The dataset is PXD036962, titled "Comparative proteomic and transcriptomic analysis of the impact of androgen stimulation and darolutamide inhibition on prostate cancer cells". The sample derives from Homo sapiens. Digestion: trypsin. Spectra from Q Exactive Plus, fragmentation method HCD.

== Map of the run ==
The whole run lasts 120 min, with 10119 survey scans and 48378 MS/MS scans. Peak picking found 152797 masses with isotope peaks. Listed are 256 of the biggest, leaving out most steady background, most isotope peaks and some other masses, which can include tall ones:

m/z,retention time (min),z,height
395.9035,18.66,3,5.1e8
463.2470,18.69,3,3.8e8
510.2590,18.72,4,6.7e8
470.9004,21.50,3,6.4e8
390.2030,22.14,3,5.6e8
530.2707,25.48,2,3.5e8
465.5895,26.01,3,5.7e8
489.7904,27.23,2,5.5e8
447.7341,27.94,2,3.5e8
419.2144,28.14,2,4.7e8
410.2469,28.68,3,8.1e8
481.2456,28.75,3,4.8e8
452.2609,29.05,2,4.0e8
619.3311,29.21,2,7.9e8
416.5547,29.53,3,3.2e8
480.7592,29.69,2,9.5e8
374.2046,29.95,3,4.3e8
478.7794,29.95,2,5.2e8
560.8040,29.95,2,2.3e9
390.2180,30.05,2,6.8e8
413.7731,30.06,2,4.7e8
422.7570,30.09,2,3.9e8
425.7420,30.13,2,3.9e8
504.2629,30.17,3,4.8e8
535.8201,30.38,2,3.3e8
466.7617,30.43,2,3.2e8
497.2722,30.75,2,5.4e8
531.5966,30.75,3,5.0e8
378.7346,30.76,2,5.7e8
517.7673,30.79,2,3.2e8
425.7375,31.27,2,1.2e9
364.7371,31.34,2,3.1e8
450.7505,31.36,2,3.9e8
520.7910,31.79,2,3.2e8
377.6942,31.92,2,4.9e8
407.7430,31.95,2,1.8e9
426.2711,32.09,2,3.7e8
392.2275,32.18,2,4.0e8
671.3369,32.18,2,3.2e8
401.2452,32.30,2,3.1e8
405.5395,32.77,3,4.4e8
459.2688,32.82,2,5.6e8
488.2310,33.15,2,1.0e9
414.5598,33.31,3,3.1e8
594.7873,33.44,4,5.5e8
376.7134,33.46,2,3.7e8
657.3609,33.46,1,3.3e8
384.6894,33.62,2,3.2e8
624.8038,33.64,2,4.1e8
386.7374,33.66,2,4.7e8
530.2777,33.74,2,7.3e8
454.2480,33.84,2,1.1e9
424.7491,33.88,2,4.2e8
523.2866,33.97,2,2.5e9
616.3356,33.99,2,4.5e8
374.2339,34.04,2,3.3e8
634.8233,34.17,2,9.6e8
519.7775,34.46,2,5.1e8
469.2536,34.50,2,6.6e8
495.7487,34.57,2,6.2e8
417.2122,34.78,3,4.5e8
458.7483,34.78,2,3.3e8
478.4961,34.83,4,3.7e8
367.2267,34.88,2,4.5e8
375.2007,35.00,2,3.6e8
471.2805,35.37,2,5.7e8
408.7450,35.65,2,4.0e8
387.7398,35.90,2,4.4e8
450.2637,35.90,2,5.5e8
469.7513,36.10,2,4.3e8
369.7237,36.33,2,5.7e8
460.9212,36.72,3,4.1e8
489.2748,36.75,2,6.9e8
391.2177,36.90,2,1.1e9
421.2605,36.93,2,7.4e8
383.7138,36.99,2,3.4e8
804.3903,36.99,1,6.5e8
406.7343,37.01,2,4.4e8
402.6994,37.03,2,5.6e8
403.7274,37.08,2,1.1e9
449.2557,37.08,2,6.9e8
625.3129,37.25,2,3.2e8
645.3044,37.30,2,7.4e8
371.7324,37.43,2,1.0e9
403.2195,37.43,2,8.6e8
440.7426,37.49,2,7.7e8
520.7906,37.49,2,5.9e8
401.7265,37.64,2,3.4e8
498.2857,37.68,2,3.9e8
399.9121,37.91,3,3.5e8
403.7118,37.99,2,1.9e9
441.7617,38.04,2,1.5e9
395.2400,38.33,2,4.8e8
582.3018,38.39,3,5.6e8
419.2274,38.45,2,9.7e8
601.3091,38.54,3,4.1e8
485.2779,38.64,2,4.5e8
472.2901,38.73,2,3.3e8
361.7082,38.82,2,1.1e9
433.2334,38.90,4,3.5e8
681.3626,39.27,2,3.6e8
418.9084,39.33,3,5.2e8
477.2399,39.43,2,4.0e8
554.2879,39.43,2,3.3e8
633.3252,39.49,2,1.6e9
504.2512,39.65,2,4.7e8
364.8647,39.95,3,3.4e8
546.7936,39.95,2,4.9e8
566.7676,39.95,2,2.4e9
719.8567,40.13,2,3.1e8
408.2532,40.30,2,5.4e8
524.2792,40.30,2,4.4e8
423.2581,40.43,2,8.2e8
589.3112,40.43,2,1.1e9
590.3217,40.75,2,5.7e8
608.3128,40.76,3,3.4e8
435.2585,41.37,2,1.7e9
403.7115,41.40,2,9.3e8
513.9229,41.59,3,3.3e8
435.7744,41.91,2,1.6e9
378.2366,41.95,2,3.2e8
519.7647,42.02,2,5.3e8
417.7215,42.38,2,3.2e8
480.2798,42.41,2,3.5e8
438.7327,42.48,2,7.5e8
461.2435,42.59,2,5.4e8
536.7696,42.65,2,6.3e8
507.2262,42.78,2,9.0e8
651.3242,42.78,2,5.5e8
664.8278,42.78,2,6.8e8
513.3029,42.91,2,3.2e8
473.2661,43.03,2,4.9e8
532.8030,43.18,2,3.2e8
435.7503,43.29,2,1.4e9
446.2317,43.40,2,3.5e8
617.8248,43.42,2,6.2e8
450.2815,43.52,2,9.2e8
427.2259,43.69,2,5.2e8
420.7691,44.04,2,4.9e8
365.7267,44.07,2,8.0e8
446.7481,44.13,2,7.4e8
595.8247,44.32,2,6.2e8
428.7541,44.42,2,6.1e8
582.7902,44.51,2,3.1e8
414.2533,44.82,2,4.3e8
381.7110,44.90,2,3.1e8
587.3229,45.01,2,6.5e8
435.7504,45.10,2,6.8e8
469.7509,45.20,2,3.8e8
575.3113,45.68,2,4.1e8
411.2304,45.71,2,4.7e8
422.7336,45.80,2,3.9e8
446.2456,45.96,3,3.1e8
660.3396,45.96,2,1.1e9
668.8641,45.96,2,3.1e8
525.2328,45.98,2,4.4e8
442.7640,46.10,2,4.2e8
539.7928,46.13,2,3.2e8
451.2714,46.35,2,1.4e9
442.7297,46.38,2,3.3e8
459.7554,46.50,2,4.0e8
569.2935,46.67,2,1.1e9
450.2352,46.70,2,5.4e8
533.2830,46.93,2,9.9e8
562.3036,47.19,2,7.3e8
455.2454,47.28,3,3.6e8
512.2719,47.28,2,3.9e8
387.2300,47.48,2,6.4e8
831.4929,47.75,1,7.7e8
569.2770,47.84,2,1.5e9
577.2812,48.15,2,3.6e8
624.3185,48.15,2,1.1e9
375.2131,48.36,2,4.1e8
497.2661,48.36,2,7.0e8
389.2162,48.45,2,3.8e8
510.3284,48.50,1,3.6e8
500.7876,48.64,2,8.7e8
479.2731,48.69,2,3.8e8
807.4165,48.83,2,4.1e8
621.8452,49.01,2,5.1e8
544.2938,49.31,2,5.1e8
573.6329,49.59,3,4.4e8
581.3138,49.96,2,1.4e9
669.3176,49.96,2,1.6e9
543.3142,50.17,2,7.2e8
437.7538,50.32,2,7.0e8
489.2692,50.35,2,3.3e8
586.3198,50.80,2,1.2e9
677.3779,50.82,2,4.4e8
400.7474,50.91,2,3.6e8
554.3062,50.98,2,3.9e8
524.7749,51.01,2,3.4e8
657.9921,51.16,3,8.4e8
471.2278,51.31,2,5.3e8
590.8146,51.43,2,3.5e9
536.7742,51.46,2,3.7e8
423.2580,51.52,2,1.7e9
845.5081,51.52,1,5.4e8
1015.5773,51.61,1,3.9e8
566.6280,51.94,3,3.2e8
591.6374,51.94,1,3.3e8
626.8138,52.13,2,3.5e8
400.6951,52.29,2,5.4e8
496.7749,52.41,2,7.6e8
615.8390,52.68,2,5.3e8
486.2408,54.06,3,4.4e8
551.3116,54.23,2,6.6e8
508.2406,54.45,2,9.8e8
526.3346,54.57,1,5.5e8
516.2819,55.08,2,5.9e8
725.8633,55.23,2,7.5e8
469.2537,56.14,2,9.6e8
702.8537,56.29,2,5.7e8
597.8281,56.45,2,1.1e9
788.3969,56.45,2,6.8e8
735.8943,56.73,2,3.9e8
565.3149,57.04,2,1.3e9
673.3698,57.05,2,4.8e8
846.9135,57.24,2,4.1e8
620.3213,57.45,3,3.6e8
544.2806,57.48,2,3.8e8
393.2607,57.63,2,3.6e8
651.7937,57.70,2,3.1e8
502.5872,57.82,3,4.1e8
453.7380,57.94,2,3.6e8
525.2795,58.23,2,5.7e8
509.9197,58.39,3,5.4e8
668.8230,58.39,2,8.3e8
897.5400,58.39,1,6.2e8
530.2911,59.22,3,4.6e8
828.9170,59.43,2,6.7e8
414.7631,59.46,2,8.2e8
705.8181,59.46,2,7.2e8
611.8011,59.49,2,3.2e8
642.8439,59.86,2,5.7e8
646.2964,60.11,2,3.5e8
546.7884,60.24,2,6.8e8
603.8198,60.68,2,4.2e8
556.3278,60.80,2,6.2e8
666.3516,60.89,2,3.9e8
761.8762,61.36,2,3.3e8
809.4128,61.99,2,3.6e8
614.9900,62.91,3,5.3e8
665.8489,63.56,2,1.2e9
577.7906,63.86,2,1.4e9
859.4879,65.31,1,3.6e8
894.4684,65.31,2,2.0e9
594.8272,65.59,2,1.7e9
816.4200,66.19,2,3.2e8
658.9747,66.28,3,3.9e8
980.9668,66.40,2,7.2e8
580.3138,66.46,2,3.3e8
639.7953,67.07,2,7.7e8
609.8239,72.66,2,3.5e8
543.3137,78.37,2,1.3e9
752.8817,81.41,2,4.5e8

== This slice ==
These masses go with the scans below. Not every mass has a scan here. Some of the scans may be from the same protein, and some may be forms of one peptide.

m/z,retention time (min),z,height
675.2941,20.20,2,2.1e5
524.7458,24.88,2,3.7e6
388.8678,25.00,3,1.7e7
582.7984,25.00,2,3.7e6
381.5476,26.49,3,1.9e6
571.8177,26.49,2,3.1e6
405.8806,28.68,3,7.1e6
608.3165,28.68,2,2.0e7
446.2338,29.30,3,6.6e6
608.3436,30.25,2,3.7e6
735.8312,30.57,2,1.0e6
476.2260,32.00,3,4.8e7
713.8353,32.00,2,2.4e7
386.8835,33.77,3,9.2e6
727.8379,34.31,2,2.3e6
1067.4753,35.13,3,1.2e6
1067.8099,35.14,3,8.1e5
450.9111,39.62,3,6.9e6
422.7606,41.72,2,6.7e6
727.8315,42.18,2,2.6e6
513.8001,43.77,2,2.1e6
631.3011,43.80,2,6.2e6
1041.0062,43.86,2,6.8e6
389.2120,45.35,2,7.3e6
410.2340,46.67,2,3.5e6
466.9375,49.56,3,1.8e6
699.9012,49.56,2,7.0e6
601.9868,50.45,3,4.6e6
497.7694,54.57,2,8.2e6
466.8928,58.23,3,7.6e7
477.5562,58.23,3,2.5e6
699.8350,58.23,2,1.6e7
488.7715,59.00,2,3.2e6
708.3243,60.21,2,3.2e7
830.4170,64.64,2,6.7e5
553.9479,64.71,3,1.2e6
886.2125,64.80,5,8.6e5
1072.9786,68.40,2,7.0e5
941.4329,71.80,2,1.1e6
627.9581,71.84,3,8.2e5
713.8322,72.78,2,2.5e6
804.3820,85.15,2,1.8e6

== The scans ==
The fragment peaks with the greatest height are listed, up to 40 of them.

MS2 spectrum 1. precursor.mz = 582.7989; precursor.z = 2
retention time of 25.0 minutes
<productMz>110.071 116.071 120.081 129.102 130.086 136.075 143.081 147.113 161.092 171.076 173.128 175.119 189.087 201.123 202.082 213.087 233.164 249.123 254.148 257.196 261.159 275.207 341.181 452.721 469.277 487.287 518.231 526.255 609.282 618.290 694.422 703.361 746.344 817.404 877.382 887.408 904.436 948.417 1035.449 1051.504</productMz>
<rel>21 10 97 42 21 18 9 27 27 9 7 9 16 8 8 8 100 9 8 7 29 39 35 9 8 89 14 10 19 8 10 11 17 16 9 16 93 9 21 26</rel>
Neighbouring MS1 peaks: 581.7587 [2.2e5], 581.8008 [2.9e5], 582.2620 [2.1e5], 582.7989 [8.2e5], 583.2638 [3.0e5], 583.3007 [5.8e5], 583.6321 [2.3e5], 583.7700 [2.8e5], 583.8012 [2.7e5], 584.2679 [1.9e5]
Fragment ions: 147.113 y1+, 275.207 y2+, 487.287 y4+, 703.361 y6+, 817.404 y7+, 904.436 y8+, 452.721 y8++, 1051.504 y9+, 526.255 y9++, 261.159 b2+, 129.102 y1-H2O+, 130.086 y1-NH3+, 257.196 y2-H2O+, 469.277 y4-H2O+, 887.408 y8-NH3+, 233.164 a2+, 202.082 internal SN, 213.087 internal DP, 341.181 internal PDK, 120.081 imm F
Putative peptide: IFSNTDPDKK (prob. 0.99)
Source protein: Endoribonuclease LACTB2 (LACTB2, Q53H82)

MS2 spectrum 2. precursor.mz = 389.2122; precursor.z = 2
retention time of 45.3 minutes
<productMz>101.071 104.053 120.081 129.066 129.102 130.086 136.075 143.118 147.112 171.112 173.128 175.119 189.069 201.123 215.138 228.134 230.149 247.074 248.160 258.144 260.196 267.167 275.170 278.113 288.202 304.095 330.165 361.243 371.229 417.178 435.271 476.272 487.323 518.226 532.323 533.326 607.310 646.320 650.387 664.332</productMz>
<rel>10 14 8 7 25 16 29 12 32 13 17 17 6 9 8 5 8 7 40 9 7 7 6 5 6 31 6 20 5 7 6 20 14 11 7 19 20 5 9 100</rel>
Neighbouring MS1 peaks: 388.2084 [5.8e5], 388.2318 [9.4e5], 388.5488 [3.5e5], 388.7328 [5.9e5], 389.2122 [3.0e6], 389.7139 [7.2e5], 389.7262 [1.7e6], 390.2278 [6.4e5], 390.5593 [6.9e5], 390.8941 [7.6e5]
Fragment ions: 147.112 y1+, 248.160 y2+, 361.243 y3+, 476.272 y4+, 607.310 y5+, 664.332 y6+, 171.112 b2+, 417.178 b4+, 129.102 y1-H2O+, 130.086 y1-NH3+, 230.149 y2-H2O+, 646.320 y6-H2O+, 143.118 a2+, 189.069 internal GM, 215.138 internal LT, 247.074 internal MD, 304.095 internal GMD, 330.165 internal DLT, 104.053 imm M
Putative peptide: LGMDLTK (prob. 0.99)
Source protein: Oxysterol-binding protein-related protein 9 (OSBPL9, Q96SU4) (or a close relative)

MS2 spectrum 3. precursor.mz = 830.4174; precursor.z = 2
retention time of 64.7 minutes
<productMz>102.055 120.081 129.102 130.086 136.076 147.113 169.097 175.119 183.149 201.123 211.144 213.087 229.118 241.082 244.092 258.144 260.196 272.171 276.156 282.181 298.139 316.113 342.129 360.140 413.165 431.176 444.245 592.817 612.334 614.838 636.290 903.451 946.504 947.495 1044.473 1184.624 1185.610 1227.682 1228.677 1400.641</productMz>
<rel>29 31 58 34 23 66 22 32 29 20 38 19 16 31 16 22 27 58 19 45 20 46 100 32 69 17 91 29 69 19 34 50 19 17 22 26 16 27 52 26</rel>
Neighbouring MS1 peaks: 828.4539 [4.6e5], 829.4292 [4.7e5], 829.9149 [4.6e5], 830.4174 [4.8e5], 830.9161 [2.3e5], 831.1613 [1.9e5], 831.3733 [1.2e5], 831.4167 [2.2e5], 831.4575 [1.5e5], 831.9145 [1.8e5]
Fragment ions: 147.113 y1+, 260.196 y2+, 1044.473 b8+, 1400.641 b11+, 129.102 y1-H2O+, 130.086 y1-NH3+, 102.055 imm E
Putative peptide: WRSEIEQDIQDLK (prob. 0.90)
Source protein: Ubiquitin carboxyl-terminal hydrolase 28 (USP28, Q96RU2)

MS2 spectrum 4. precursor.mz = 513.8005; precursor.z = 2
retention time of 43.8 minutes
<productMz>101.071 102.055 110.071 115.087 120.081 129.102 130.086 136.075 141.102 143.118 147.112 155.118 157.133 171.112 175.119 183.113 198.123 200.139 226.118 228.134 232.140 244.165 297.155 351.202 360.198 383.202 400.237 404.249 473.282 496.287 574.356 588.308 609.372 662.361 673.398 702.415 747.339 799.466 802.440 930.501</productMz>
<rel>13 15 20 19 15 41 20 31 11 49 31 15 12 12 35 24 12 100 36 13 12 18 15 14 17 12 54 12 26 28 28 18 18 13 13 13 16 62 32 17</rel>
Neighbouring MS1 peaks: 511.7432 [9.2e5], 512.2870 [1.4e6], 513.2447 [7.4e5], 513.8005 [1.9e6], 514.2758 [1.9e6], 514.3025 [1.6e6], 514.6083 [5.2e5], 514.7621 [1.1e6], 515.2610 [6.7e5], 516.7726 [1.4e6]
Fragment ions: 147.112 y1+, 404.249 y4+, 574.356 y6+, 702.415 y7+, 799.466 y8+, 400.237 y8++, 228.134 b2+, 129.102 y1-H2O+, 130.086 y1-NH3+, 200.139 a2+, 297.155 internal PQA, 101.071 imm Q
Putative peptide: NLPQAVASVK (prob. 0.99)
Source protein: 1-phosphatidylinositol 3-phosphate 5-kinase (PIKFYVE, Q9Y2I7)

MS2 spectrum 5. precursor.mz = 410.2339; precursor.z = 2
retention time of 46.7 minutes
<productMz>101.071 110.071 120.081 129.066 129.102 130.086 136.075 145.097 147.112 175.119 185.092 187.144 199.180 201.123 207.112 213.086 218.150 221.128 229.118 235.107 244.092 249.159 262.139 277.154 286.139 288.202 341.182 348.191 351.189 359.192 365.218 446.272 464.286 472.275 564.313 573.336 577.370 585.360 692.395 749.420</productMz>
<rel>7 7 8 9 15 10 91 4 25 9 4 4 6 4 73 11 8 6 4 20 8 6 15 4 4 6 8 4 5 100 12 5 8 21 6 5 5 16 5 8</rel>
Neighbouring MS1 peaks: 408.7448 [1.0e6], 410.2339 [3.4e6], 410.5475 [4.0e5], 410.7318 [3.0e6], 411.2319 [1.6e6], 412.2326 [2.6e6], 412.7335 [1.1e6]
Fragment ions: 147.112 y1+, 262.139 y2+, 359.192 y3+, 472.275 y4+, 585.360 y5+, 235.107 b2+, 348.191 b3+, 129.102 y1-H2O+, 130.086 y1-NH3+, 341.182 y3-H2O+, 207.112 a2+, 185.092 internal PD-CO, 213.086 internal PD, 249.159 internal YL-CO, 277.154 internal YL, 136.075 imm Y
Putative peptide: AYLLPDK (prob. 0.99)
Source protein: Synaptotagmin-like protein 2 (SYTL2, Q9HCH5)
Probably mixed in: AGDLVFAK, 2+, precursor 410.73. Ions: 129.066 b2+, 218.150 y2+, 244.092 b3+, 365.218 y3+, 464.286 y4+, 577.370 y5+, 692.395 y6+, 749.420 y7+

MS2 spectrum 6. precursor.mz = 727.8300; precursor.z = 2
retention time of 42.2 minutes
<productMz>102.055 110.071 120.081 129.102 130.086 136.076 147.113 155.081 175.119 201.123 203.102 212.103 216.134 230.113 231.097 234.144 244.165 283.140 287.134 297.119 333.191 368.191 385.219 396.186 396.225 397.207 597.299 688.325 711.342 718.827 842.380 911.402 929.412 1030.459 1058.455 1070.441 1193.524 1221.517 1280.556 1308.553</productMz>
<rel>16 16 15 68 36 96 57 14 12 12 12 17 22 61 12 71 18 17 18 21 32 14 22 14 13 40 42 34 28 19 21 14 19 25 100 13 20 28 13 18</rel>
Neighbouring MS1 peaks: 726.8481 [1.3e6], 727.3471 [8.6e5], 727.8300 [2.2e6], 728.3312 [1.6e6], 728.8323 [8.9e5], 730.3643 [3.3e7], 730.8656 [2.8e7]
Fragment ions: 147.113 y1+, 234.144 y2+, 397.207 y3+, 1070.441 y9+, 385.219 b3+, 597.299 b5+, 711.342 b6+, 842.380 b7+, 929.412 b8+, 1058.455 b9+, 1221.517 b10+, 1308.553 b11+, 129.102 y1-H2O+, 130.086 y1-NH3+, 216.134 y2-H2O+, 368.191 b3-NH3+, 911.402 b8-H2O+, 201.123 a2+, 1030.459 a9+, 1193.524 a10+, 1280.556 a11+, 718.827 precursor-H2O++, 102.055 imm E, 136.076 imm Y
Putative peptide: [Formyl]-SIRPDNMSEYSK (prob. 0.75); something else (prob. 0.25)
Source protein: Histone deacetylase 1 (HDAC1, Q13547) (or a close relative), if the peptide is right

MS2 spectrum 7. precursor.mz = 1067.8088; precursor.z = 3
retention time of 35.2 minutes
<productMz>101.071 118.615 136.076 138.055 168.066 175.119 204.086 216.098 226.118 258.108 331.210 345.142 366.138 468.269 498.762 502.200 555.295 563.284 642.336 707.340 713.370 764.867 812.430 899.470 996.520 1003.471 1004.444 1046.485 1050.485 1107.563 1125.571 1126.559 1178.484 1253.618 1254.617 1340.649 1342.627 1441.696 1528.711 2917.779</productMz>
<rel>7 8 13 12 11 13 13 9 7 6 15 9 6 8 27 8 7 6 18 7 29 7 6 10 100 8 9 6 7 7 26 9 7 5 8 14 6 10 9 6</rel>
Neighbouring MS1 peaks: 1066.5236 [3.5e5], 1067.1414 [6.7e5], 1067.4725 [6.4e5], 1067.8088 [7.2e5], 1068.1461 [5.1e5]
Fragment ions: 175.119 y1+, 331.210 y3+, 468.269 y4+, 555.295 y5+, 642.336 y6+, 713.370 y7+, 812.430 y8+, 899.470 y9+, 996.520 y10+, 498.762 y10++, 1125.571 y11+, 563.284 y11++, 1253.618 y12+, 1340.649 y13+, 1441.696 y14+, 1528.711 y15+, 764.867 y15++, 1004.444 b9+, 1178.484 b11+, 1107.563 y11-H2O+, 1046.485 y20-NH3++, 216.098 internal TN, 226.118 internal PQ, 258.108 internal QE, 345.142 internal SQE, 101.071 imm Q, 136.076 imm Y, 1254.617 y12+ isotope
Putative peptide: IPQM[Oxidation]ESSTNSSSQDYSTSQEPSVASSHGVR selected as M+2 (prob. 0.95)
Source protein: Ubiquitin carboxyl-terminal hydrolase 28 (USP28, Q96RU2)

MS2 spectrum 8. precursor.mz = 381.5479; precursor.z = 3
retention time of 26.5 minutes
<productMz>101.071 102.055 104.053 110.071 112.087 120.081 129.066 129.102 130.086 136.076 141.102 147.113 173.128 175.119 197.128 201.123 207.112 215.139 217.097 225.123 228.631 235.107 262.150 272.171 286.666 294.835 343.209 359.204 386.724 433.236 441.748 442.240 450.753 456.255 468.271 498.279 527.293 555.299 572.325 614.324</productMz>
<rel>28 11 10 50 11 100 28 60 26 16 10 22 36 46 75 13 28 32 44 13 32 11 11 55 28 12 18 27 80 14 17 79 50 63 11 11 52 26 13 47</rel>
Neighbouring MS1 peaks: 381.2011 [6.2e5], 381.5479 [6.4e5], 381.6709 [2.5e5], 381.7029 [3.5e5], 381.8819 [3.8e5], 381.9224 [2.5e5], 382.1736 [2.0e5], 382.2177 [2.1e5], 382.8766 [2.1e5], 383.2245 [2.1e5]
Fragment ions: 175.119 y1+, 272.171 y2+, 572.325 y5+, 286.666 y5++, 343.209 y6++, 386.724 y7++, 450.753 y8++, 468.271 y4-NH3+, 555.299 y5-NH3+, 441.748 y8-H2O++, 442.240 y8-NH3++, 225.123 b2-H2O+, 102.055 a1+, 215.139 a2+, 101.071 imm Q, 112.087 imm R-NH3
Putative peptide: EIQSLSGRPR (prob. 0.99)
Source protein: CREB-regulated transcription coactivator 3 (CRTC3, Q6UUV7)

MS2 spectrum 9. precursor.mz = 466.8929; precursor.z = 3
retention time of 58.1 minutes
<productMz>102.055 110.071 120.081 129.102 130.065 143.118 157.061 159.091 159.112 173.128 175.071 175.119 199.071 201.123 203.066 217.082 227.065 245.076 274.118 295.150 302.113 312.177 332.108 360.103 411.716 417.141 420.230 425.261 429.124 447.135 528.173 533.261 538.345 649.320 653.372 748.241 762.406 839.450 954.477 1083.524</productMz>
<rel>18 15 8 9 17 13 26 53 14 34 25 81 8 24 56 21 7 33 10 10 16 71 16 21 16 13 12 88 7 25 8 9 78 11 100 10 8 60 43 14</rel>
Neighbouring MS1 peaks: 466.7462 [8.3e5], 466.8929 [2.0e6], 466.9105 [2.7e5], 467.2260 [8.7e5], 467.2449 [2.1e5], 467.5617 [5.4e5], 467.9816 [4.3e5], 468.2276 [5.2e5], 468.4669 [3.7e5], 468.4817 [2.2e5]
Fragment ions: 175.119 y1+, 312.177 y2+, 425.261 y3+, 538.345 y4+, 653.372 y5+, 839.450 y6+, 420.230 y6++, 954.477 y7+, 1083.524 y8+, 201.123 b2+, 295.150 y2-NH3+, 411.716 y6-NH3++, 533.261 y8-H2O++, 173.128 a2+, 175.071 internal SD-CO, 203.066 internal SD, 217.082 internal DE-CO, 227.065 internal DE-H2O, 245.076 internal DE, 274.118 internal DW-CO, 302.113 internal DW, 332.108 internal SDE, 360.103 internal DED, 417.141 internal DWD, 447.135 internal SDED, 102.055 imm E, 110.071 imm H, 159.091 imm W
Putative peptide: ISDEDWDIIHR (prob. 0.99)
Source protein: Peroxisomal multifunctional enzyme type 2 (HSD17B4, P51659)

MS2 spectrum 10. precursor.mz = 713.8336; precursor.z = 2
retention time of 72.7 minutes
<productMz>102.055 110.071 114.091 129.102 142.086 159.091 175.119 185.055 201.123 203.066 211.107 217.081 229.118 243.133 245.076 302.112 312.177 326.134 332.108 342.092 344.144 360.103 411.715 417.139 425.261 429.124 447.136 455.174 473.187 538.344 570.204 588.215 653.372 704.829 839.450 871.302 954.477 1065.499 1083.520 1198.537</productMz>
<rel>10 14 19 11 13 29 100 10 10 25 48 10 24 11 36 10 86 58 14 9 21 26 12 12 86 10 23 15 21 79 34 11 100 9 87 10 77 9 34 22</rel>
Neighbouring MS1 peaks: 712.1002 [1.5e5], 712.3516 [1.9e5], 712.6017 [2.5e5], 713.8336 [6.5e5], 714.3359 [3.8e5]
Against scan 9, this peptide measures about 28.00 Da heavier. The peaks in common include scan 9's y1+, y2+, y3+, y4+, y5+, y6+, y7+ and y8+. Moved by the same mass: scan 9's b2+ to 229.118.
Fragment ions: 175.119 y1+, 312.177 y2+, 425.261 y3+, 538.344 y4+, 653.372 y5+, 839.450 y6+, 954.477 y7+, 1083.520 y8+, 1198.537 y9+, 142.086 b1+, 229.118 b2+, 344.144 b3+, 473.187 b4+, 588.215 b5+, 411.715 y6-NH3++, 211.107 b2-H2O+, 326.134 b3-H2O+, 455.174 b4-H2O+, 570.204 b5-H2O+, 871.302 b7-H2O+, 114.091 a1+, 201.123 a2+, 704.829 precursor-H2O++, 185.055 internal SD-H2O, 203.066 internal SD, 217.081 internal DE-CO, 245.076 internal DE, 302.112 internal DW, 332.108 internal SDE, 342.092 internal DED-H2O, 360.103 internal DED, 417.139 internal DWD, 447.136 internal SDED, 102.055 imm E, 110.071 imm H, 159.091 imm W
Putative peptide: [Formyl]-ISDEDWDIIHR (prob. 0.90)
Source protein: Peroxisomal multifunctional enzyme type 2 (HSD17B4, P51659)

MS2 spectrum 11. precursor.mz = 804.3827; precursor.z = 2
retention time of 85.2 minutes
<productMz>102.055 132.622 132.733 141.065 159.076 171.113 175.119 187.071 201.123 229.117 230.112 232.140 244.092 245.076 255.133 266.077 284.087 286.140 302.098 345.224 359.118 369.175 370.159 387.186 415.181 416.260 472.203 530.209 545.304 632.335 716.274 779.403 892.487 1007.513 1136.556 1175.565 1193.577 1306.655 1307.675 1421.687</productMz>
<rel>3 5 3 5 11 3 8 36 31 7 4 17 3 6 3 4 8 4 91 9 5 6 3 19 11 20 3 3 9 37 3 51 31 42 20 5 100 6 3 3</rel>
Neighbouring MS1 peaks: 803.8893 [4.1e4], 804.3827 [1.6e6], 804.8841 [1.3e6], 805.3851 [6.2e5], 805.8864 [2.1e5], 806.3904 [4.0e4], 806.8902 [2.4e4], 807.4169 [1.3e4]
Fragment ions: 175.119 y1+, 232.140 y2+, 345.224 y3+, 416.260 y4+, 545.304 y5+, 632.335 y6+, 779.403 y7+, 892.487 y8+, 1007.513 y9+, 1136.556 y10+, 1193.577 y11+, 1306.655 y12+, 1421.687 y13+, 187.071 b2+, 302.098 b3+, 415.181 b4+, 472.203 b5+, 716.274 b7+, 1175.565 y11-H2O+, 284.087 b3-H2O+, 159.076 a2+, 387.186 a4+, 171.113 internal IG, 201.123 internal DI-CO, 229.117 internal DI, 245.076 internal ED, 286.140 internal DIG, 102.055 imm E
Putative peptide: GEDIGEDLFSEALGR (prob. 0.99)
Source protein: GH3 domain-containing protein (GHDC, Q8N2G8)

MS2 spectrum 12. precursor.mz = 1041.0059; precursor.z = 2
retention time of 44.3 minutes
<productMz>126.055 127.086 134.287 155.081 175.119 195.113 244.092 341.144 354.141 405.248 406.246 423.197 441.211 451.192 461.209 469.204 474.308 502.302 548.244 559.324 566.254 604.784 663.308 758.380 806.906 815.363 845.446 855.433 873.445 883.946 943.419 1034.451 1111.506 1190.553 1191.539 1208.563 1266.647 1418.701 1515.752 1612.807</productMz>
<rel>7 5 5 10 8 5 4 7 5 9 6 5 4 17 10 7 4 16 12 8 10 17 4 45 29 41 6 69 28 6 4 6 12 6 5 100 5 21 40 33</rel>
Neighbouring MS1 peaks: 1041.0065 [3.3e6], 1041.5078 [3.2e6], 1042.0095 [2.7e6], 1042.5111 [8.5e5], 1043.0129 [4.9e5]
Fragment ions: 175.119 y1+, 461.209 y5+, 815.363 y9+, 943.419 y10+, 1111.506 y12+, 1208.563 y13+, 604.784 y13++, 1418.701 y15+, 1515.752 y16+, 758.380 y16++, 1612.807 y17+, 806.906 y17++, 855.433 y18++, 883.946 y19++, 244.092 b3+, 469.204 b6+, 566.254 b7+, 663.308 b8+, 873.445 b10+, 1266.647 b14+, 1190.553 y13-H2O+, 1191.539 y13-NH3+, 354.141 b5-H2O+, 451.192 b6-H2O+, 548.244 b7-H2O+, 441.211 a6+, 845.446 a10+, 127.086 internal GP-CO, 155.081 internal GP, 195.113 internal PP, 405.248 internal PPPL, 502.302 internal PPPPL
Putative peptide: GEGAGPPPPLPPAQPGAEGGGDR (prob. 0.99)
Source protein: ATPase family AAA domain-containing protein 3A (ATAD3A, Q9NVI7) (or a close relative)

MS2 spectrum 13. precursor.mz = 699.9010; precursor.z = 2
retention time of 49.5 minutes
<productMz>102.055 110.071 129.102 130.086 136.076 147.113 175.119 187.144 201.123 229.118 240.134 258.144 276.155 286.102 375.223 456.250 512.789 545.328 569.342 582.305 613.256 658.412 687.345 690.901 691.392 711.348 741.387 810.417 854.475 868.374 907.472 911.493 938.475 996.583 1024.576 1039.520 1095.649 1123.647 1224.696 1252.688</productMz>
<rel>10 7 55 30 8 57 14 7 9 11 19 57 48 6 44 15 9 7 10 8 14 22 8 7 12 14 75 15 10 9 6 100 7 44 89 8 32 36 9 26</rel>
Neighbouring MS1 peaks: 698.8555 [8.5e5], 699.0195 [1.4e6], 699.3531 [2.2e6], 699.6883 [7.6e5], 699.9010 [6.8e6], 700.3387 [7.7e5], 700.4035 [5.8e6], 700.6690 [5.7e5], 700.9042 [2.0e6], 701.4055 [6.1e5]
Fragment ions: 147.113 y1+, 276.155 y2+, 375.223 y3+, 545.328 y5+, 658.412 y6+, 569.342 b5+, 741.387 b7+, 854.475 b8+, 911.493 b9+, 456.250 b9++, 1024.576 b10+, 512.789 b10++, 1123.647 b11+, 1252.688 b12+, 129.102 y1-H2O+, 130.086 y1-NH3+, 258.144 y2-H2O+, 996.583 a10+, 1095.649 a11+, 1224.696 a12+, 690.901 precursor-H2O++, 691.392 precursor-NH3++, 201.123 internal DL-CO, 229.118 internal DL, 102.055 imm E
Putative peptide: RVIAEGDLGIVEK (prob. 0.99)
Source protein: 3'(2'),5'-bisphosphate nucleotidase 1 (BPNT1, O95861)

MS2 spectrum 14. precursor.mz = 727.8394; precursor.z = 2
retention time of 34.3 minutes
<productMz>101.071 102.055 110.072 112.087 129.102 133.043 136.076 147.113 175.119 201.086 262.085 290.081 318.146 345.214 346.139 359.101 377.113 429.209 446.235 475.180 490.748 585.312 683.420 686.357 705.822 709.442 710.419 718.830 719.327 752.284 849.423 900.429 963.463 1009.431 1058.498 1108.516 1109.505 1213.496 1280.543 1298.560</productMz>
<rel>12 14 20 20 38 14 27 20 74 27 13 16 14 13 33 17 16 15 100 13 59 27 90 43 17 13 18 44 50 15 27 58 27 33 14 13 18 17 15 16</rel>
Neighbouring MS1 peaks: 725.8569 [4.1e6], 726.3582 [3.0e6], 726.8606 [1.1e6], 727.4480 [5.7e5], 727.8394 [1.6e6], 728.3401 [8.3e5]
Fragment ions: 175.119 y1+, 446.235 y4+, 490.748 y8++, 346.139 b3+, 475.180 b4+, 752.284 b6+, 1009.431 b8+, 1280.543 b11+, 429.209 y4-NH3+, 585.312 y5-NH3+, 686.357 y6-NH3+, 849.423 y7-NH3+, 963.463 y8-NH3+, 318.146 a3+, 718.830 precursor-H2O++, 719.327 precursor-NH3++, 201.086 internal AE, 101.071 imm Q, 102.055 imm E, 112.087 imm R-NH3, 136.076 imm Y
Putative peptide: [Gln->pyro-Glu]-QYAENYTRPSSR (prob. 0.90)
Source protein: Leucine-rich repeat flightless-interacting protein 2 (LRRFIP2, Q9Y608)

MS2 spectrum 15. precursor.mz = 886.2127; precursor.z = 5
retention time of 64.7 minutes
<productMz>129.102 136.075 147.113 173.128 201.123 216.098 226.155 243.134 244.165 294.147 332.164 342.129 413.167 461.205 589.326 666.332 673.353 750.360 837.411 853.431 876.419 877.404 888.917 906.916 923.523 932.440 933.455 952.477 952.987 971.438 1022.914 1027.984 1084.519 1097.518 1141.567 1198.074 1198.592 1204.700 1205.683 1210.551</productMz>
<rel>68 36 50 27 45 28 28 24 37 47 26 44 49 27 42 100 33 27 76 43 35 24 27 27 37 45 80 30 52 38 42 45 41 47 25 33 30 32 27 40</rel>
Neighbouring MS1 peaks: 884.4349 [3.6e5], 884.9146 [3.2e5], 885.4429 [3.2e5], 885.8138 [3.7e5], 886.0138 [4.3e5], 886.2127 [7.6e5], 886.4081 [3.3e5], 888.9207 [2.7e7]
Fragment ions: 147.113 y1+, 294.147 y2+, 906.916 y16++, 971.438 y17++, 1027.984 y18++, 1084.519 y19++, 201.123 b2+, 1022.914 b18++, 129.102 y1-H2O+, 173.128 a2+, 136.075 imm Y
Putative peptide: LSSQFENSVYKGDDDDEDVIILEENSTPKPAVDHDIDM[Oxidation]K selected as M+3 (prob. 0.60); something else (prob. 0.40)
Source protein: MORC family CW-type zinc finger protein 3 (MORC3, Q14149), if the peptide is right

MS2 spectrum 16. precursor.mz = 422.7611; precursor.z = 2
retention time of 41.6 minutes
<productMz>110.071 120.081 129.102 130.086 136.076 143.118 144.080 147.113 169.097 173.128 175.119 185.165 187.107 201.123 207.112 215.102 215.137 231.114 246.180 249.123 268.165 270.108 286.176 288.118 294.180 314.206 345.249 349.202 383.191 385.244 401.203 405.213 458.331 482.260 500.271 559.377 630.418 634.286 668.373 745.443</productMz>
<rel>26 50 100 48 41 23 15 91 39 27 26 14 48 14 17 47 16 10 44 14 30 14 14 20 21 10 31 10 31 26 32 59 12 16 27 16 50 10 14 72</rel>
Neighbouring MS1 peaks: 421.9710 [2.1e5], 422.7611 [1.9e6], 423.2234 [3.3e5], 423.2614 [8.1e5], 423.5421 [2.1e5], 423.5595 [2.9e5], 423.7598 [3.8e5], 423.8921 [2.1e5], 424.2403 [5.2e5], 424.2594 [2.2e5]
Fragment ions: 147.113 y1+, 246.180 y2+, 345.249 y3+, 458.331 y4+, 559.377 y5+, 630.418 y6+, 745.443 y7+, 215.102 b2+, 500.271 b5+, 129.102 y1-H2O+, 130.086 y1-NH3+, 482.260 b5-H2O+, 187.107 a2+, 215.137 internal TI, 268.165 internal ATI-H2O, 270.108 internal DAT-H2O, 286.176 internal ATI, 288.118 internal DAT, 314.206 internal TIV, 385.244 internal ATIV, 401.203 internal DATI
Putative peptide: VDATIVVK (prob. 0.99)
Source protein: Rho guanine nucleotide exchange factor 16 (ARHGEF16, Q5VV41)

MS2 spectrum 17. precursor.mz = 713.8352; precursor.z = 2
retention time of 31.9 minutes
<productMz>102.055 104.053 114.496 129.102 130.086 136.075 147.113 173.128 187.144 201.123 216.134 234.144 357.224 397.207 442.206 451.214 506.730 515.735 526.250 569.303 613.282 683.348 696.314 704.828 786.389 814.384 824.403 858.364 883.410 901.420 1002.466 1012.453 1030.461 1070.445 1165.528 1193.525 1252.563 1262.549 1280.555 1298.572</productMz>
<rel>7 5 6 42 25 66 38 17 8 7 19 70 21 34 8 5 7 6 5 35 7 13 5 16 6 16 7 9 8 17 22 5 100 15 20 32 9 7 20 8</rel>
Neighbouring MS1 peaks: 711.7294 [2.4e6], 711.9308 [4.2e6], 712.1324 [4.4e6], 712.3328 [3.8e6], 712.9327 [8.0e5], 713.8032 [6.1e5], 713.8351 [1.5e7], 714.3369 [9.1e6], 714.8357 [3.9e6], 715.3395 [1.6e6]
Fragment ions: 147.113 y1+, 234.144 y2+, 397.207 y3+, 526.250 y4+, 613.282 y5+, 858.364 y7+, 1070.445 y9+, 201.123 b2+, 357.224 b3+, 569.303 b5+, 683.348 b6+, 814.384 b7+, 901.420 b8+, 451.214 b8++, 1030.461 b9+, 515.735 b9++, 1193.525 b10+, 1280.555 b11+, 129.102 y1-H2O+, 130.086 y1-NH3+, 216.134 y2-H2O+, 883.410 b8-H2O+, 442.206 b8-H2O++, 1012.453 b9-H2O+, 506.730 b9-H2O++, 1262.549 b11-H2O+, 173.128 a2+, 786.389 a7+, 1002.466 a9+, 1165.528 a10+, 1252.563 a11+, 704.828 precursor-H2O++, 102.055 imm E, 104.053 imm M, 136.075 imm Y
Putative peptide: SIRPDNMSEYSK (prob. 0.99)
Source protein: Histone deacetylase 1 (HDAC1, Q13547) (or a close relative)

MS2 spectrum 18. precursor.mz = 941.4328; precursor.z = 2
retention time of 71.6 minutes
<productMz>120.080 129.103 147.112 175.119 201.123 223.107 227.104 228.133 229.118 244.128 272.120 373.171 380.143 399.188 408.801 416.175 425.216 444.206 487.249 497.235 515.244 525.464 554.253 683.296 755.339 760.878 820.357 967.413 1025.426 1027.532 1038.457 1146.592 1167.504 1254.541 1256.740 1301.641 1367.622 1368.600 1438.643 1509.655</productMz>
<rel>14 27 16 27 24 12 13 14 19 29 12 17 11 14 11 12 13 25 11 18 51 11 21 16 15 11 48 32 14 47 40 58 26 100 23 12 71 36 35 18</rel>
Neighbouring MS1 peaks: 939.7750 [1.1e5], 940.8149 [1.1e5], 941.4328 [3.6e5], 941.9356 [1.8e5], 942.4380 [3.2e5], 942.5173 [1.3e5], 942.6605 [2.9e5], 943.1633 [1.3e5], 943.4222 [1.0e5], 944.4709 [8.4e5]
Fragment ions: 175.119 y1+, 425.216 y3+, 554.253 y4+, 683.296 y5+, 820.357 y6+, 967.413 y7+, 1038.457 y8+, 1167.504 y9+, 1254.541 y10+, 1367.622 y11+, 1438.643 y12+, 755.339 y13++, 244.128 b3+, 373.171 b4+, 444.206 b5+, 515.244 b6+, 497.235 b6-H2O+, 487.249 a6+, 201.123 internal LS, 229.118 internal VE, 380.143 internal EYS, 120.080 imm F
Putative peptide: SGVEAALSEAFHEEYSR (prob. 0.99)
Source protein: a variant or close relative of Ubiquitin carboxyl-terminal hydrolase 28 (USP28, Q96RU2)

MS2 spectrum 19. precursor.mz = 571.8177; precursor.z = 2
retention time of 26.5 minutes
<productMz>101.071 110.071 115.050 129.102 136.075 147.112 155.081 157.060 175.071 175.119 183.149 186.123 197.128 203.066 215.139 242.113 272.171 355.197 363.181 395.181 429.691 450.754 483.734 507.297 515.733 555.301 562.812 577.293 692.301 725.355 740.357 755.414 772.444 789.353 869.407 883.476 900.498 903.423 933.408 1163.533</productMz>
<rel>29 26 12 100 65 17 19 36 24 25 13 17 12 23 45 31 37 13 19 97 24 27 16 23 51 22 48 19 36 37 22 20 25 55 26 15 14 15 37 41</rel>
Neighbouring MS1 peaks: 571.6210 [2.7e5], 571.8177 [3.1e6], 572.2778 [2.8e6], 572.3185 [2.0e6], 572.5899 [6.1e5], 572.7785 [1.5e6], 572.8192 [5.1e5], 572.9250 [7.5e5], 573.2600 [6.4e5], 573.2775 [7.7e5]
Same neutral mass as scan 8, in a different charge state and at about the same time. Recurring here: scan 8's y1+, y2+ and y8++.
Fragment ions: 175.119 y1+, 272.171 y2+, 772.444 y7+, 900.498 y8+, 450.754 y8++, 507.297 y9++, 555.301 y5-NH3+, 755.414 y7-NH3+, 883.476 y8-NH3+, 215.139 a2+, 562.812 precursor-H2O++, 101.071 imm Q
Putative peptide: EIQSLSGRPR (prob. 0.99)
Source protein: CREB-regulated transcription coactivator 3 (CRTC3, Q6UUV7)

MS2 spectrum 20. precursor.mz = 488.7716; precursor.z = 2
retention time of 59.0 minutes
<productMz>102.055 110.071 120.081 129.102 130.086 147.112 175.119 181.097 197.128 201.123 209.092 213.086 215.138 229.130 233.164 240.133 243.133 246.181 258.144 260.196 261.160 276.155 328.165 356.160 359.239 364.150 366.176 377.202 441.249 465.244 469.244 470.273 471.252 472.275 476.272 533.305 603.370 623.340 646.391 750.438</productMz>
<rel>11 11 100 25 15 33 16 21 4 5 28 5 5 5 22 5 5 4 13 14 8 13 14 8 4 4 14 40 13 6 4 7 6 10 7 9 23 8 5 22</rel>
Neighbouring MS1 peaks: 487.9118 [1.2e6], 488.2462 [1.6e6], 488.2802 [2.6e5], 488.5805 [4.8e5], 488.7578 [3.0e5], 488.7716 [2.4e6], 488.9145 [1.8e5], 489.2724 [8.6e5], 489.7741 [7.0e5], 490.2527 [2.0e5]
Fragment ions: 147.112 y1+, 276.155 y2+, 377.202 y3+, 603.370 y5+, 750.438 y6+, 129.102 y1-H2O+, 130.086 y1-NH3+, 258.144 y2-H2O+, 472.275 y4-H2O+, 209.092 b2-H2O+, 356.160 b3-H2O+, 469.244 b4-H2O+, 102.055 a1+, 197.128 internal LT-H2O, 215.138 internal LT, 233.164 internal FL-CO, 261.160 internal FL, 120.081 imm F
Putative peptide: EPFLLTEK (prob. 0.90)
Source protein: 1-phosphatidylinositol 3-phosphate 5-kinase (PIKFYVE, Q9Y2I7)
Probably mixed in: DLHVSTGEFTDLK, 3+, precursor 487.91. Ions: 260.196 y2+, 366.176 b3+, 465.244 b4+, 476.272 y4+, 623.340 y5+

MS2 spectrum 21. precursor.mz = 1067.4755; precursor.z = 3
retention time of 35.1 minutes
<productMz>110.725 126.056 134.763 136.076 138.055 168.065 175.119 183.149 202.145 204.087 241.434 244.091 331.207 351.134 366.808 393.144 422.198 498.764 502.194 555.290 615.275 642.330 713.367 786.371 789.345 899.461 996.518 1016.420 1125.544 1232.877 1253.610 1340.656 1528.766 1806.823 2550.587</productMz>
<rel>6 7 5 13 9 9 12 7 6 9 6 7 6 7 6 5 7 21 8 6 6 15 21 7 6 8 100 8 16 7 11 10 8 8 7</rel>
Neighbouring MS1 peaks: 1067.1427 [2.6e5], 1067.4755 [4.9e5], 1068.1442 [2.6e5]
Fragment ions: 175.119 y1+, 331.207 y3+, 555.290 y5+, 642.330 y6+, 713.367 y7+, 899.461 y9+, 996.518 y10+, 498.764 y10++, 1125.544 y11+, 1253.610 y12+, 1340.656 y13+, 1806.823 y17+, 615.275 b5+, 789.345 b7+, 183.149 a2+, 244.091 internal QD, 502.194 internal PQM[Oxidation]E, 136.076 imm Y
Putative peptide: IPQM[Oxidation]ESSTNSSSQDYSTSQEPSVASSHGVR selected as M+1 (prob. 0.85); something else (prob. 0.15)
Source protein: Ubiquitin carboxyl-terminal hydrolase 28 (USP28, Q96RU2)

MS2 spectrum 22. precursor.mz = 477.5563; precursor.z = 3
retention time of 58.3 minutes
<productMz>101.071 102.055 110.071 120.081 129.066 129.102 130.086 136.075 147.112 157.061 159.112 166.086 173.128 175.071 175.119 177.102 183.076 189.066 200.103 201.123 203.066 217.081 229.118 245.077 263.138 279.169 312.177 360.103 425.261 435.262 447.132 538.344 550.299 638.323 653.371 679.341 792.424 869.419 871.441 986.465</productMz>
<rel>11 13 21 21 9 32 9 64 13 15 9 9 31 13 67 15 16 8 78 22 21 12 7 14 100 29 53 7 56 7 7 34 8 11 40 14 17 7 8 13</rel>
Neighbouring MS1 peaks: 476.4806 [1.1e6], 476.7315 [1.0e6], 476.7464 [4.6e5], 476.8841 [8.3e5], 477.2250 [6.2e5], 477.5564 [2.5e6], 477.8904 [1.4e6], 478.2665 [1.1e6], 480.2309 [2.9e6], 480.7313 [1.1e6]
Compared with scan 9, the neutral mass is about 31.99 Da heavier. Recurring here: scan 9's b2+, y1+, y2+, y3+, y4+ and y5+. Shifted by that mass: scan 9's y6+ to 871.441, y7+ to 986.465.
Fragment ions: 175.119 y1+, 312.177 y2+, 425.261 y3+, 538.344 y4+, 653.371 y5+, 871.441 y6+, 986.465 y7+, 201.123 b2+, 173.128 a2+, 360.103 internal DED, 447.132 internal SDED, 102.055 imm E, 110.071 imm H
Putative peptide: ISDEDW[Dioxidation]DIIHR (prob. 0.90)
Source protein: Peroxisomal multifunctional enzyme type 2 (HSD17B4, P51659)

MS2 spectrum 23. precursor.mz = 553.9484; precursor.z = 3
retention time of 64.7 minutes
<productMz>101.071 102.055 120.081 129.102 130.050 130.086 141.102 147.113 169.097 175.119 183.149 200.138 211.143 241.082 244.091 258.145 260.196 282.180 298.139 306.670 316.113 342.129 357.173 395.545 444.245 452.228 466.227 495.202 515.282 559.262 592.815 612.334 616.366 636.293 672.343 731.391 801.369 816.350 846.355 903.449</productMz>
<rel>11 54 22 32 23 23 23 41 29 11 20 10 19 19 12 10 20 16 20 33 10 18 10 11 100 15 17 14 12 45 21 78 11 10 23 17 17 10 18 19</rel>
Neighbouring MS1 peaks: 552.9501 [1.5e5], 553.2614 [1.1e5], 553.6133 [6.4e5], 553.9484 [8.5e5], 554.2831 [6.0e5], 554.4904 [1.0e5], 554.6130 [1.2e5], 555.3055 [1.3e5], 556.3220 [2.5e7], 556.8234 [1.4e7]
Fragment ions: 147.113 y1+, 260.196 y2+, 616.366 y5+, 731.391 y6+, 559.262 b4+, 672.343 b5+, 129.102 y1-H2O+, 130.086 y1-NH3+, 101.071 imm Q, 102.055 imm E
Putative peptide: WRSEIEQDIQDLK (prob. 0.99)
Source protein: Ubiquitin carboxyl-terminal hydrolase 28 (USP28, Q96RU2)

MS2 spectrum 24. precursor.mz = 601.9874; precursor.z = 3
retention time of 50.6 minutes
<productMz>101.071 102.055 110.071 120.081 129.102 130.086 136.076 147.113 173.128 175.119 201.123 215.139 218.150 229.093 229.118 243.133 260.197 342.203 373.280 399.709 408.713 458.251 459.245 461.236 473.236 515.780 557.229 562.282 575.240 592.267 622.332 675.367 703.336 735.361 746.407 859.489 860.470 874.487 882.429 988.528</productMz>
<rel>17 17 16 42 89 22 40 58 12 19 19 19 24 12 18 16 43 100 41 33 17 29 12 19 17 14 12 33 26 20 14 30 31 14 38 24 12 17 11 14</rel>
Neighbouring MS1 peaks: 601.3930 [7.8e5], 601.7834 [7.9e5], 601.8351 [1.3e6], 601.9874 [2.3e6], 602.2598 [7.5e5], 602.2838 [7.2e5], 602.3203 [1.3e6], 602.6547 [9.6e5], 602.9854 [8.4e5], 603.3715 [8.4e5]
Fragment ions: 147.113 y1+, 218.150 y2+, 461.236 y5+, 562.282 y6+, 675.367 y7+, 746.407 y8+, 859.489 y9+, 988.528 y10+, 575.240 b5+, 703.336 b6+, 408.713 b7++, 473.236 b8++, 129.102 y1-H2O+, 130.086 y1-NH3+, 201.123 y2-NH3+, 557.229 b5-H2O+, 399.709 b7-H2O++, 102.055 imm E
Putative peptide: RDDSTKLELALTGGEAK (prob. 0.99)
Source protein: A-kinase anchor protein 1, mitochondrial (AKAP1, Q92667)

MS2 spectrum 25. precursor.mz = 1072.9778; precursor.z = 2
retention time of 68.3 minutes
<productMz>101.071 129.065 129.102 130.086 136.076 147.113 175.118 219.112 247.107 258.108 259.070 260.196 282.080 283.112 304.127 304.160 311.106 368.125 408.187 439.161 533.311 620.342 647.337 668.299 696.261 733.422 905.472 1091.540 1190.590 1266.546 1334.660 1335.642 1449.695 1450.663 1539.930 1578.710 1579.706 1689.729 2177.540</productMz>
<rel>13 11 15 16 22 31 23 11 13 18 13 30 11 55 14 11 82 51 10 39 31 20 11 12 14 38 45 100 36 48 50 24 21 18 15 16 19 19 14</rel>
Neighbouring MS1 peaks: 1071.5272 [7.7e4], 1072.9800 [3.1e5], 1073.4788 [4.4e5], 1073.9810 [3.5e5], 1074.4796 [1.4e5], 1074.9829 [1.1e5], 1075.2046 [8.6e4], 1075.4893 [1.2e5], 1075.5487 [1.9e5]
Fragment ions: 147.113 y1+, 260.196 y2+, 533.311 y4+, 620.342 y5+, 733.422 y6+, 905.472 y8+, 1091.540 y10+, 1190.590 y11+, 1334.660 y13+, 1449.695 y14+, 1578.710 y15+, 311.106 b2+, 368.125 b3+, 439.161 b4+, 696.261 b6+, 129.102 y1-H2O+, 130.086 y1-NH3+, 247.107 b2-CH4SO+, 304.127 b3-CH4SO+, 283.112 a2+, 129.065 internal GA, 258.108 internal QE, 101.071 imm Q, 136.076 imm Y, 1579.706 y15+ isotope
Putative peptide: M[Oxidation]YGAQEDGSVGEGDLSC[Carbamidomethyl]ILK (prob. 0.99)
Source protein: Lysophosphatidylcholine acyltransferase 1 (LPCAT1, Q8NF37)

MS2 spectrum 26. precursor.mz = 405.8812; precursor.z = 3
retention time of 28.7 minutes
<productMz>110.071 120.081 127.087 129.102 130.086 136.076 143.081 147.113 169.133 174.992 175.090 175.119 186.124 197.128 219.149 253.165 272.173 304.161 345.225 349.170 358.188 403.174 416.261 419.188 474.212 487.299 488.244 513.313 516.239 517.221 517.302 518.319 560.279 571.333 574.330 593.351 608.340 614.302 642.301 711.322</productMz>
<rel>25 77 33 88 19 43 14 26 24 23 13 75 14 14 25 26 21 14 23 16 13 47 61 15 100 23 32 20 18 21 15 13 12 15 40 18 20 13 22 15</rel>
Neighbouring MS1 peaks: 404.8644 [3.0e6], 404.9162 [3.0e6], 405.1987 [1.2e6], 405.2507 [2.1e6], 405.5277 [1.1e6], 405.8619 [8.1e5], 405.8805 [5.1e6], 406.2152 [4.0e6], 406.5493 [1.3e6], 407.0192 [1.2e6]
Fragment ions: 175.119 y1+, 345.225 y3+, 416.261 y4+, 487.299 y5+, 574.330 y6+, 403.174 b3+, 474.212 b4+, 642.301 b6+, 711.322 b7-H2O+
Putative peptide: RMDAPASAAAVR (prob. 0.99)
Source protein: Aflatoxin B1 aldehyde reductase member 2 (AKR7A2, O43488)

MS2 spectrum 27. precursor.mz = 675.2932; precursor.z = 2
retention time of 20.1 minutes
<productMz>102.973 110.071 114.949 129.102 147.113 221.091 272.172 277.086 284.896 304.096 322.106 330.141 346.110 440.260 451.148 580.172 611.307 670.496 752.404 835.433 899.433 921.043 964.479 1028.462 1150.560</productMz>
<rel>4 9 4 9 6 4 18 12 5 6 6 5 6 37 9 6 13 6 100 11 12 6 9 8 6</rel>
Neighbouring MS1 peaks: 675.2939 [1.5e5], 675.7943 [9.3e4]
Fragment ions: 272.172 y2+, 440.260 y4+, 752.404 y7+, 899.433 y8+, 322.106 b3+, 451.148 b4+, 964.479 y9-CH4SO+, 304.096 b3-H2O+, 580.172 b5-H2O+, 277.086 internal M[Oxidation]E
Putative peptide: SSM[Oxidation]EM[Oxidation]PSQPAPR (prob. 0.90)
Source protein: Ubiquitin carboxyl-terminal hydrolase 28 (USP28, Q96RU2)

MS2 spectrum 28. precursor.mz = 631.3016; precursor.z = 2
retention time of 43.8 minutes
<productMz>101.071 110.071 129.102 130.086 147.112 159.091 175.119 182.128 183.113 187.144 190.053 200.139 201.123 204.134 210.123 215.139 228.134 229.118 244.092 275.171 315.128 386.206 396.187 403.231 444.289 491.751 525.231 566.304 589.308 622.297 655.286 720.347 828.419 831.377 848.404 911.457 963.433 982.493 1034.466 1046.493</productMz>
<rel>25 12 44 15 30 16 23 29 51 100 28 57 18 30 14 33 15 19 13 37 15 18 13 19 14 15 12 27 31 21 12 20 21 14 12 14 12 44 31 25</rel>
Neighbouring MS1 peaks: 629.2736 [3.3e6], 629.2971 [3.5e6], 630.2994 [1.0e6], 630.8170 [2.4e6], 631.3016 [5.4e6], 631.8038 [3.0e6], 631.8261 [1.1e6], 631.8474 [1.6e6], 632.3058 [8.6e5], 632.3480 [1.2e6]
Fragment ions: 147.112 y1+, 204.134 y2+, 275.171 y3+, 403.231 y4+, 589.308 y5+, 720.347 y6+, 848.404 y7+, 963.433 y8+, 1034.466 y9+, 228.134 b2+, 129.102 y1-H2O+, 130.086 y1-NH3+, 386.206 y4-NH3+, 831.377 y7-NH3+, 210.123 b2-H2O+, 396.187 b4-H2O+, 525.231 b5-NH3+, 655.286 b6-H2O+, 101.071 a1+, 200.139 a2+, 622.297 precursor-H2O++, 244.092 internal DQ, 315.128 internal ADQ, 159.091 imm W
Putative peptide: QVADQMWQAGK (prob. 0.99)
Source protein: Protein YIPF3 (YIPF3, Q9GZM5)

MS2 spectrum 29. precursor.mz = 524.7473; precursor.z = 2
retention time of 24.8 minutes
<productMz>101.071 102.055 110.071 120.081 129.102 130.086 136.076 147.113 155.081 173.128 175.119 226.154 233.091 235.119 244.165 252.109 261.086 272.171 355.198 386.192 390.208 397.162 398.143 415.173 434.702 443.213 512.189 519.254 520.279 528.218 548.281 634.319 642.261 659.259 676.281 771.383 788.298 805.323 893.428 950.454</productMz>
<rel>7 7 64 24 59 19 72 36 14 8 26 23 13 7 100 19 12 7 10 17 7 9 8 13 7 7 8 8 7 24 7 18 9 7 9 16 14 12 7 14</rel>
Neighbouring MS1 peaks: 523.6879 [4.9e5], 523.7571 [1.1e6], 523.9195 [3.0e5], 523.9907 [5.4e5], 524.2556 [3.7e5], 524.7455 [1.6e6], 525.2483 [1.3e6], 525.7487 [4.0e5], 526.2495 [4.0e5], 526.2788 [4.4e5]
Fragment ions: 147.113 y1+, 244.165 y2+, 520.279 y4+, 634.319 y5+, 771.383 y6+, 386.192 y6++, 443.213 y7++, 415.173 b3+, 676.281 b5+, 805.323 b6+, 129.102 y1-H2O+, 130.086 y1-NH3+, 226.154 y2-H2O+, 355.198 y3-H2O+, 434.702 y7-NH3++, 261.086 b2-NH3+, 397.162 b3-H2O+, 398.143 b3-NH3+, 512.189 b4-NH3+, 659.259 b5-NH3+, 788.298 b6-NH3+, 252.109 internal NH, 528.218 internal HNFE, 102.055 imm E, 110.071 imm H, 120.081 imm F, 136.076 imm Y
Putative peptide: YNHNFEPK (prob. 0.99)
Source protein: Synaptotagmin-like protein 2 (SYTL2, Q9HCH5)

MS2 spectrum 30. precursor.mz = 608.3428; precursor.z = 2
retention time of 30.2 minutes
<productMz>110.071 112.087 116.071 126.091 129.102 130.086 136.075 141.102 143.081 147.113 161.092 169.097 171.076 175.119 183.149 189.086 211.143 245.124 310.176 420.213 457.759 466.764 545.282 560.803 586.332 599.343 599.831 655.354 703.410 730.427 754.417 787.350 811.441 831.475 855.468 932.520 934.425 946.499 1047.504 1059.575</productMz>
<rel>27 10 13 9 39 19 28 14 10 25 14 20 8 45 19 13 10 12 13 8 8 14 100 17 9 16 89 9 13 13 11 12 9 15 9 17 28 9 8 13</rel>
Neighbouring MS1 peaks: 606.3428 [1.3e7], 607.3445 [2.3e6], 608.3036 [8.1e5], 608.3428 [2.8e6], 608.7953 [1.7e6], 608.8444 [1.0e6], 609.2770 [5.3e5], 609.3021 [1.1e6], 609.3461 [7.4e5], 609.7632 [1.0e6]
Fragment ions: 175.119 y1+, 703.410 y7+, 946.499 y9+, 1059.575 y10+, 655.354 b6+, 754.417 b7+, 855.468 b8+, 245.124 y2-NH3+, 599.343 precursor-H2O++, 599.831 precursor-NH3++, 112.087 imm R-NH3
Putative peptide: RLNEAAVTVSR (prob. 0.99)
Source protein: Cyclin-D1-binding protein 1 (CCNDBP1, O95273)

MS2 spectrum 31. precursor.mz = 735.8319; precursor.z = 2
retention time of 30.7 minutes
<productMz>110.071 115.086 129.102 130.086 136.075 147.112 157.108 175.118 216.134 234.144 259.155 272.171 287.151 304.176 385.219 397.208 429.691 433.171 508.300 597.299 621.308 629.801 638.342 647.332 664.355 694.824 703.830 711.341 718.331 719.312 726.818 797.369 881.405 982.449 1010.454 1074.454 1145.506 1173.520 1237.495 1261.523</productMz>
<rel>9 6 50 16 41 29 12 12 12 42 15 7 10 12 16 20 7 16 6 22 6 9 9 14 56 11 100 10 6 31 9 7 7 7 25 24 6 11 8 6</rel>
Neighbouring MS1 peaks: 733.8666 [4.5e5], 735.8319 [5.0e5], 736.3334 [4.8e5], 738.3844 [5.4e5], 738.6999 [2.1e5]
Compared with scan 17, this peptide measures about 43.99 Da heavier. The peaks in common include that scan's y1+, y2+ and y3+. Shifted by that mass: scan 17's b9+ to 1074.454.
Fragment ions: 147.112 y1+, 234.144 y2+, 397.208 y3+, 385.219 b3+, 597.299 b5+, 711.341 b6+, 429.691 b7++, 1074.454 b9+, 129.102 y1-H2O+, 130.086 y1-NH3+, 216.134 y2-H2O+, 881.405 b8-CH4SO+, 1010.454 b9-CH4SO+, 1173.520 b10-CH4SO+, 703.830 precursor-CH4SO++, 726.818 precursor-H2O++, 136.075 imm Y
Putative peptide: [Formyl]-SIRPDNM[Oxidation]SEYSK (prob. 0.80); something else (prob. 0.20)
Source protein: Histone deacetylase 1 (HDAC1, Q13547) (or a close relative), if the peptide is right

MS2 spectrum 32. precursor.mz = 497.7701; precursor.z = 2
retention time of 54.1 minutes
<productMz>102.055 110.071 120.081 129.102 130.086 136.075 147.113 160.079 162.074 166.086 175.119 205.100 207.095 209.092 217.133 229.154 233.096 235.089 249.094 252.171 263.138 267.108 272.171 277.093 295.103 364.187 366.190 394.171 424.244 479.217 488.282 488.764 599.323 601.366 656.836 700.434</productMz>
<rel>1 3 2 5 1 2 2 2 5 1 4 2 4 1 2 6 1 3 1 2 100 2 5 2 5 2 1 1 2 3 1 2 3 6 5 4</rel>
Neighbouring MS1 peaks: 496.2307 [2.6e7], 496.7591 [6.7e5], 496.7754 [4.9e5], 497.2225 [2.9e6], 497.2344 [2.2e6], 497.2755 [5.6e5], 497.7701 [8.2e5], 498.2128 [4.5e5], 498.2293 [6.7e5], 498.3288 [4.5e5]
Fragment ions: 175.119 y1+, 488.282 y4+, 601.366 y5+, 700.434 y6+, 295.103 b2+, 394.171 b3+, 277.093 b2-H2O+, 267.108 a2+, 488.764 precursor-H2O++, 102.055 imm E
Putative peptide: IT[Phospho]VLEALR (prob. 0.65); something else (prob. 0.35)
Source protein: ATPase family AAA domain-containing protein 3A (ATAD3A, Q9NVI7) (or a close relative), if the peptide is right

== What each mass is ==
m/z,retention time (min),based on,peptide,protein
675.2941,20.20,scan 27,SSM[Oxidation]EM[Oxidation]PSQPAPR,USP28
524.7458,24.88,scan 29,YNHNFEPK,SYTL2
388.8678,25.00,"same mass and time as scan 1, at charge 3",IFSNTDPDKK,LACTB2
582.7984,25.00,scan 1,IFSNTDPDKK,LACTB2
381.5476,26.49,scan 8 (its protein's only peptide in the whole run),EIQSLSGRPR,CRTC3 (rests on one peptide)
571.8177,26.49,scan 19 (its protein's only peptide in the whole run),EIQSLSGRPR,CRTC3 (rests on one peptide)
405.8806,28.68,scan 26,RMDAPASAAAVR,AKR7A2
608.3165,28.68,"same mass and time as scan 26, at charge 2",RMDAPASAAAVR,AKR7A2
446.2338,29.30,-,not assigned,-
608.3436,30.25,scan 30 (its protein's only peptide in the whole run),RLNEAAVTVSR,CCNDBP1 (rests on one peptide)
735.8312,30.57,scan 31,[Formyl]-SIRPDNM[Oxidation]SEYSK (uncertain),"HDAC1 (or a close relative), if the peptide is right"
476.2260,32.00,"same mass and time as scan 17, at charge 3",SIRPDNMSEYSK,HDAC1 (or a close relative)
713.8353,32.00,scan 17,SIRPDNMSEYSK,HDAC1 (or a close relative)
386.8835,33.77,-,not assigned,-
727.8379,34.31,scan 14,[Gln->pyro-Glu]-QYAENYTRPSSR,LRRFIP2
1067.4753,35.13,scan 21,IPQM[Oxidation]ESSTNSSSQDYSTSQEPSVASSHGVR selected as M+1,USP28
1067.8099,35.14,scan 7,IPQM[Oxidation]ESSTNSSSQDYSTSQEPSVASSHGVR selected as M+2,USP28
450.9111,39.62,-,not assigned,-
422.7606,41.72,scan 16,VDATIVVK,ARHGEF16
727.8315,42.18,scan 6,[Formyl]-SIRPDNMSEYSK (uncertain),"HDAC1 (or a close relative), if the peptide is right"
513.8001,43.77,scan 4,NLPQAVASVK,PIKFYVE
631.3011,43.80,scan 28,QVADQMWQAGK,YIPF3
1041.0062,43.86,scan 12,GEGAGPPPPLPPAQPGAEGGGDR,ATAD3A (or a close relative)
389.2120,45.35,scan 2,LGMDLTK,OSBPL9 (or a close relative)
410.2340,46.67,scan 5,AYLLPDK,SYTL2
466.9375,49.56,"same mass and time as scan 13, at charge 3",RVIAEGDLGIVEK,BPNT1
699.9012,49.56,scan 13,RVIAEGDLGIVEK,BPNT1
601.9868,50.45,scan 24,RDDSTKLELALTGGEAK,AKAP1
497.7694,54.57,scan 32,IT[Phospho]VLEALR (uncertain),"ATAD3A (or a close relative), if the peptide is right"
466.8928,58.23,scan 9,ISDEDWDIIHR,HSD17B4
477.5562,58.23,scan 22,ISDEDW[Dioxidation]DIIHR,HSD17B4
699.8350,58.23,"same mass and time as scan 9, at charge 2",ISDEDWDIIHR,HSD17B4
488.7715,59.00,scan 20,EPFLLTEK,PIKFYVE
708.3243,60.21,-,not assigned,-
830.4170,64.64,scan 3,WRSEIEQDIQDLK,USP28
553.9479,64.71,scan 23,WRSEIEQDIQDLK,USP28
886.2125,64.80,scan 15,LSSQFENSVYKGDDDDEDVIILEENSTPKPAVDHDIDM[Oxidation]K selected as M+3 (uncertain),"MORC3, if the peptide is right"
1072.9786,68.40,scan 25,M[Oxidation]YGAQEDGSVGEGDLSC[Carbamidomethyl]ILK,LPCAT1
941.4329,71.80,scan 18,SGVEAALSEAFHEEYSR,a variant or close relative of USP28
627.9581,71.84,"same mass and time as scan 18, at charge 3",SGVEAALSEAFHEEYSR,a variant or close relative of USP28
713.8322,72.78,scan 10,[Formyl]-ISDEDWDIIHR,HSD17B4
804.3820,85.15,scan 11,GEDIGEDLFSEALGR,GHDC

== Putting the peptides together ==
- Scans 3, 7, 18, 21, 23 and 27: 4 peptides of Ubiquitin carboxyl-terminal hydrolase 28 (USP28, Q96RU2) or of its close relatives.
- Scans 4 and 20: 2 peptides of 1-phosphatidylinositol 3-phosphate 5-kinase (PIKFYVE, Q9Y2I7). These scans cover residues 945-954 and 1064-1071 of its 2098 residues.
- Scans 5 and 29: 2 peptides of Synaptotagmin-like protein 2 (SYTL2, Q9HCH5). These scans cover residues 289-296 and 671-677 of its 934 residues.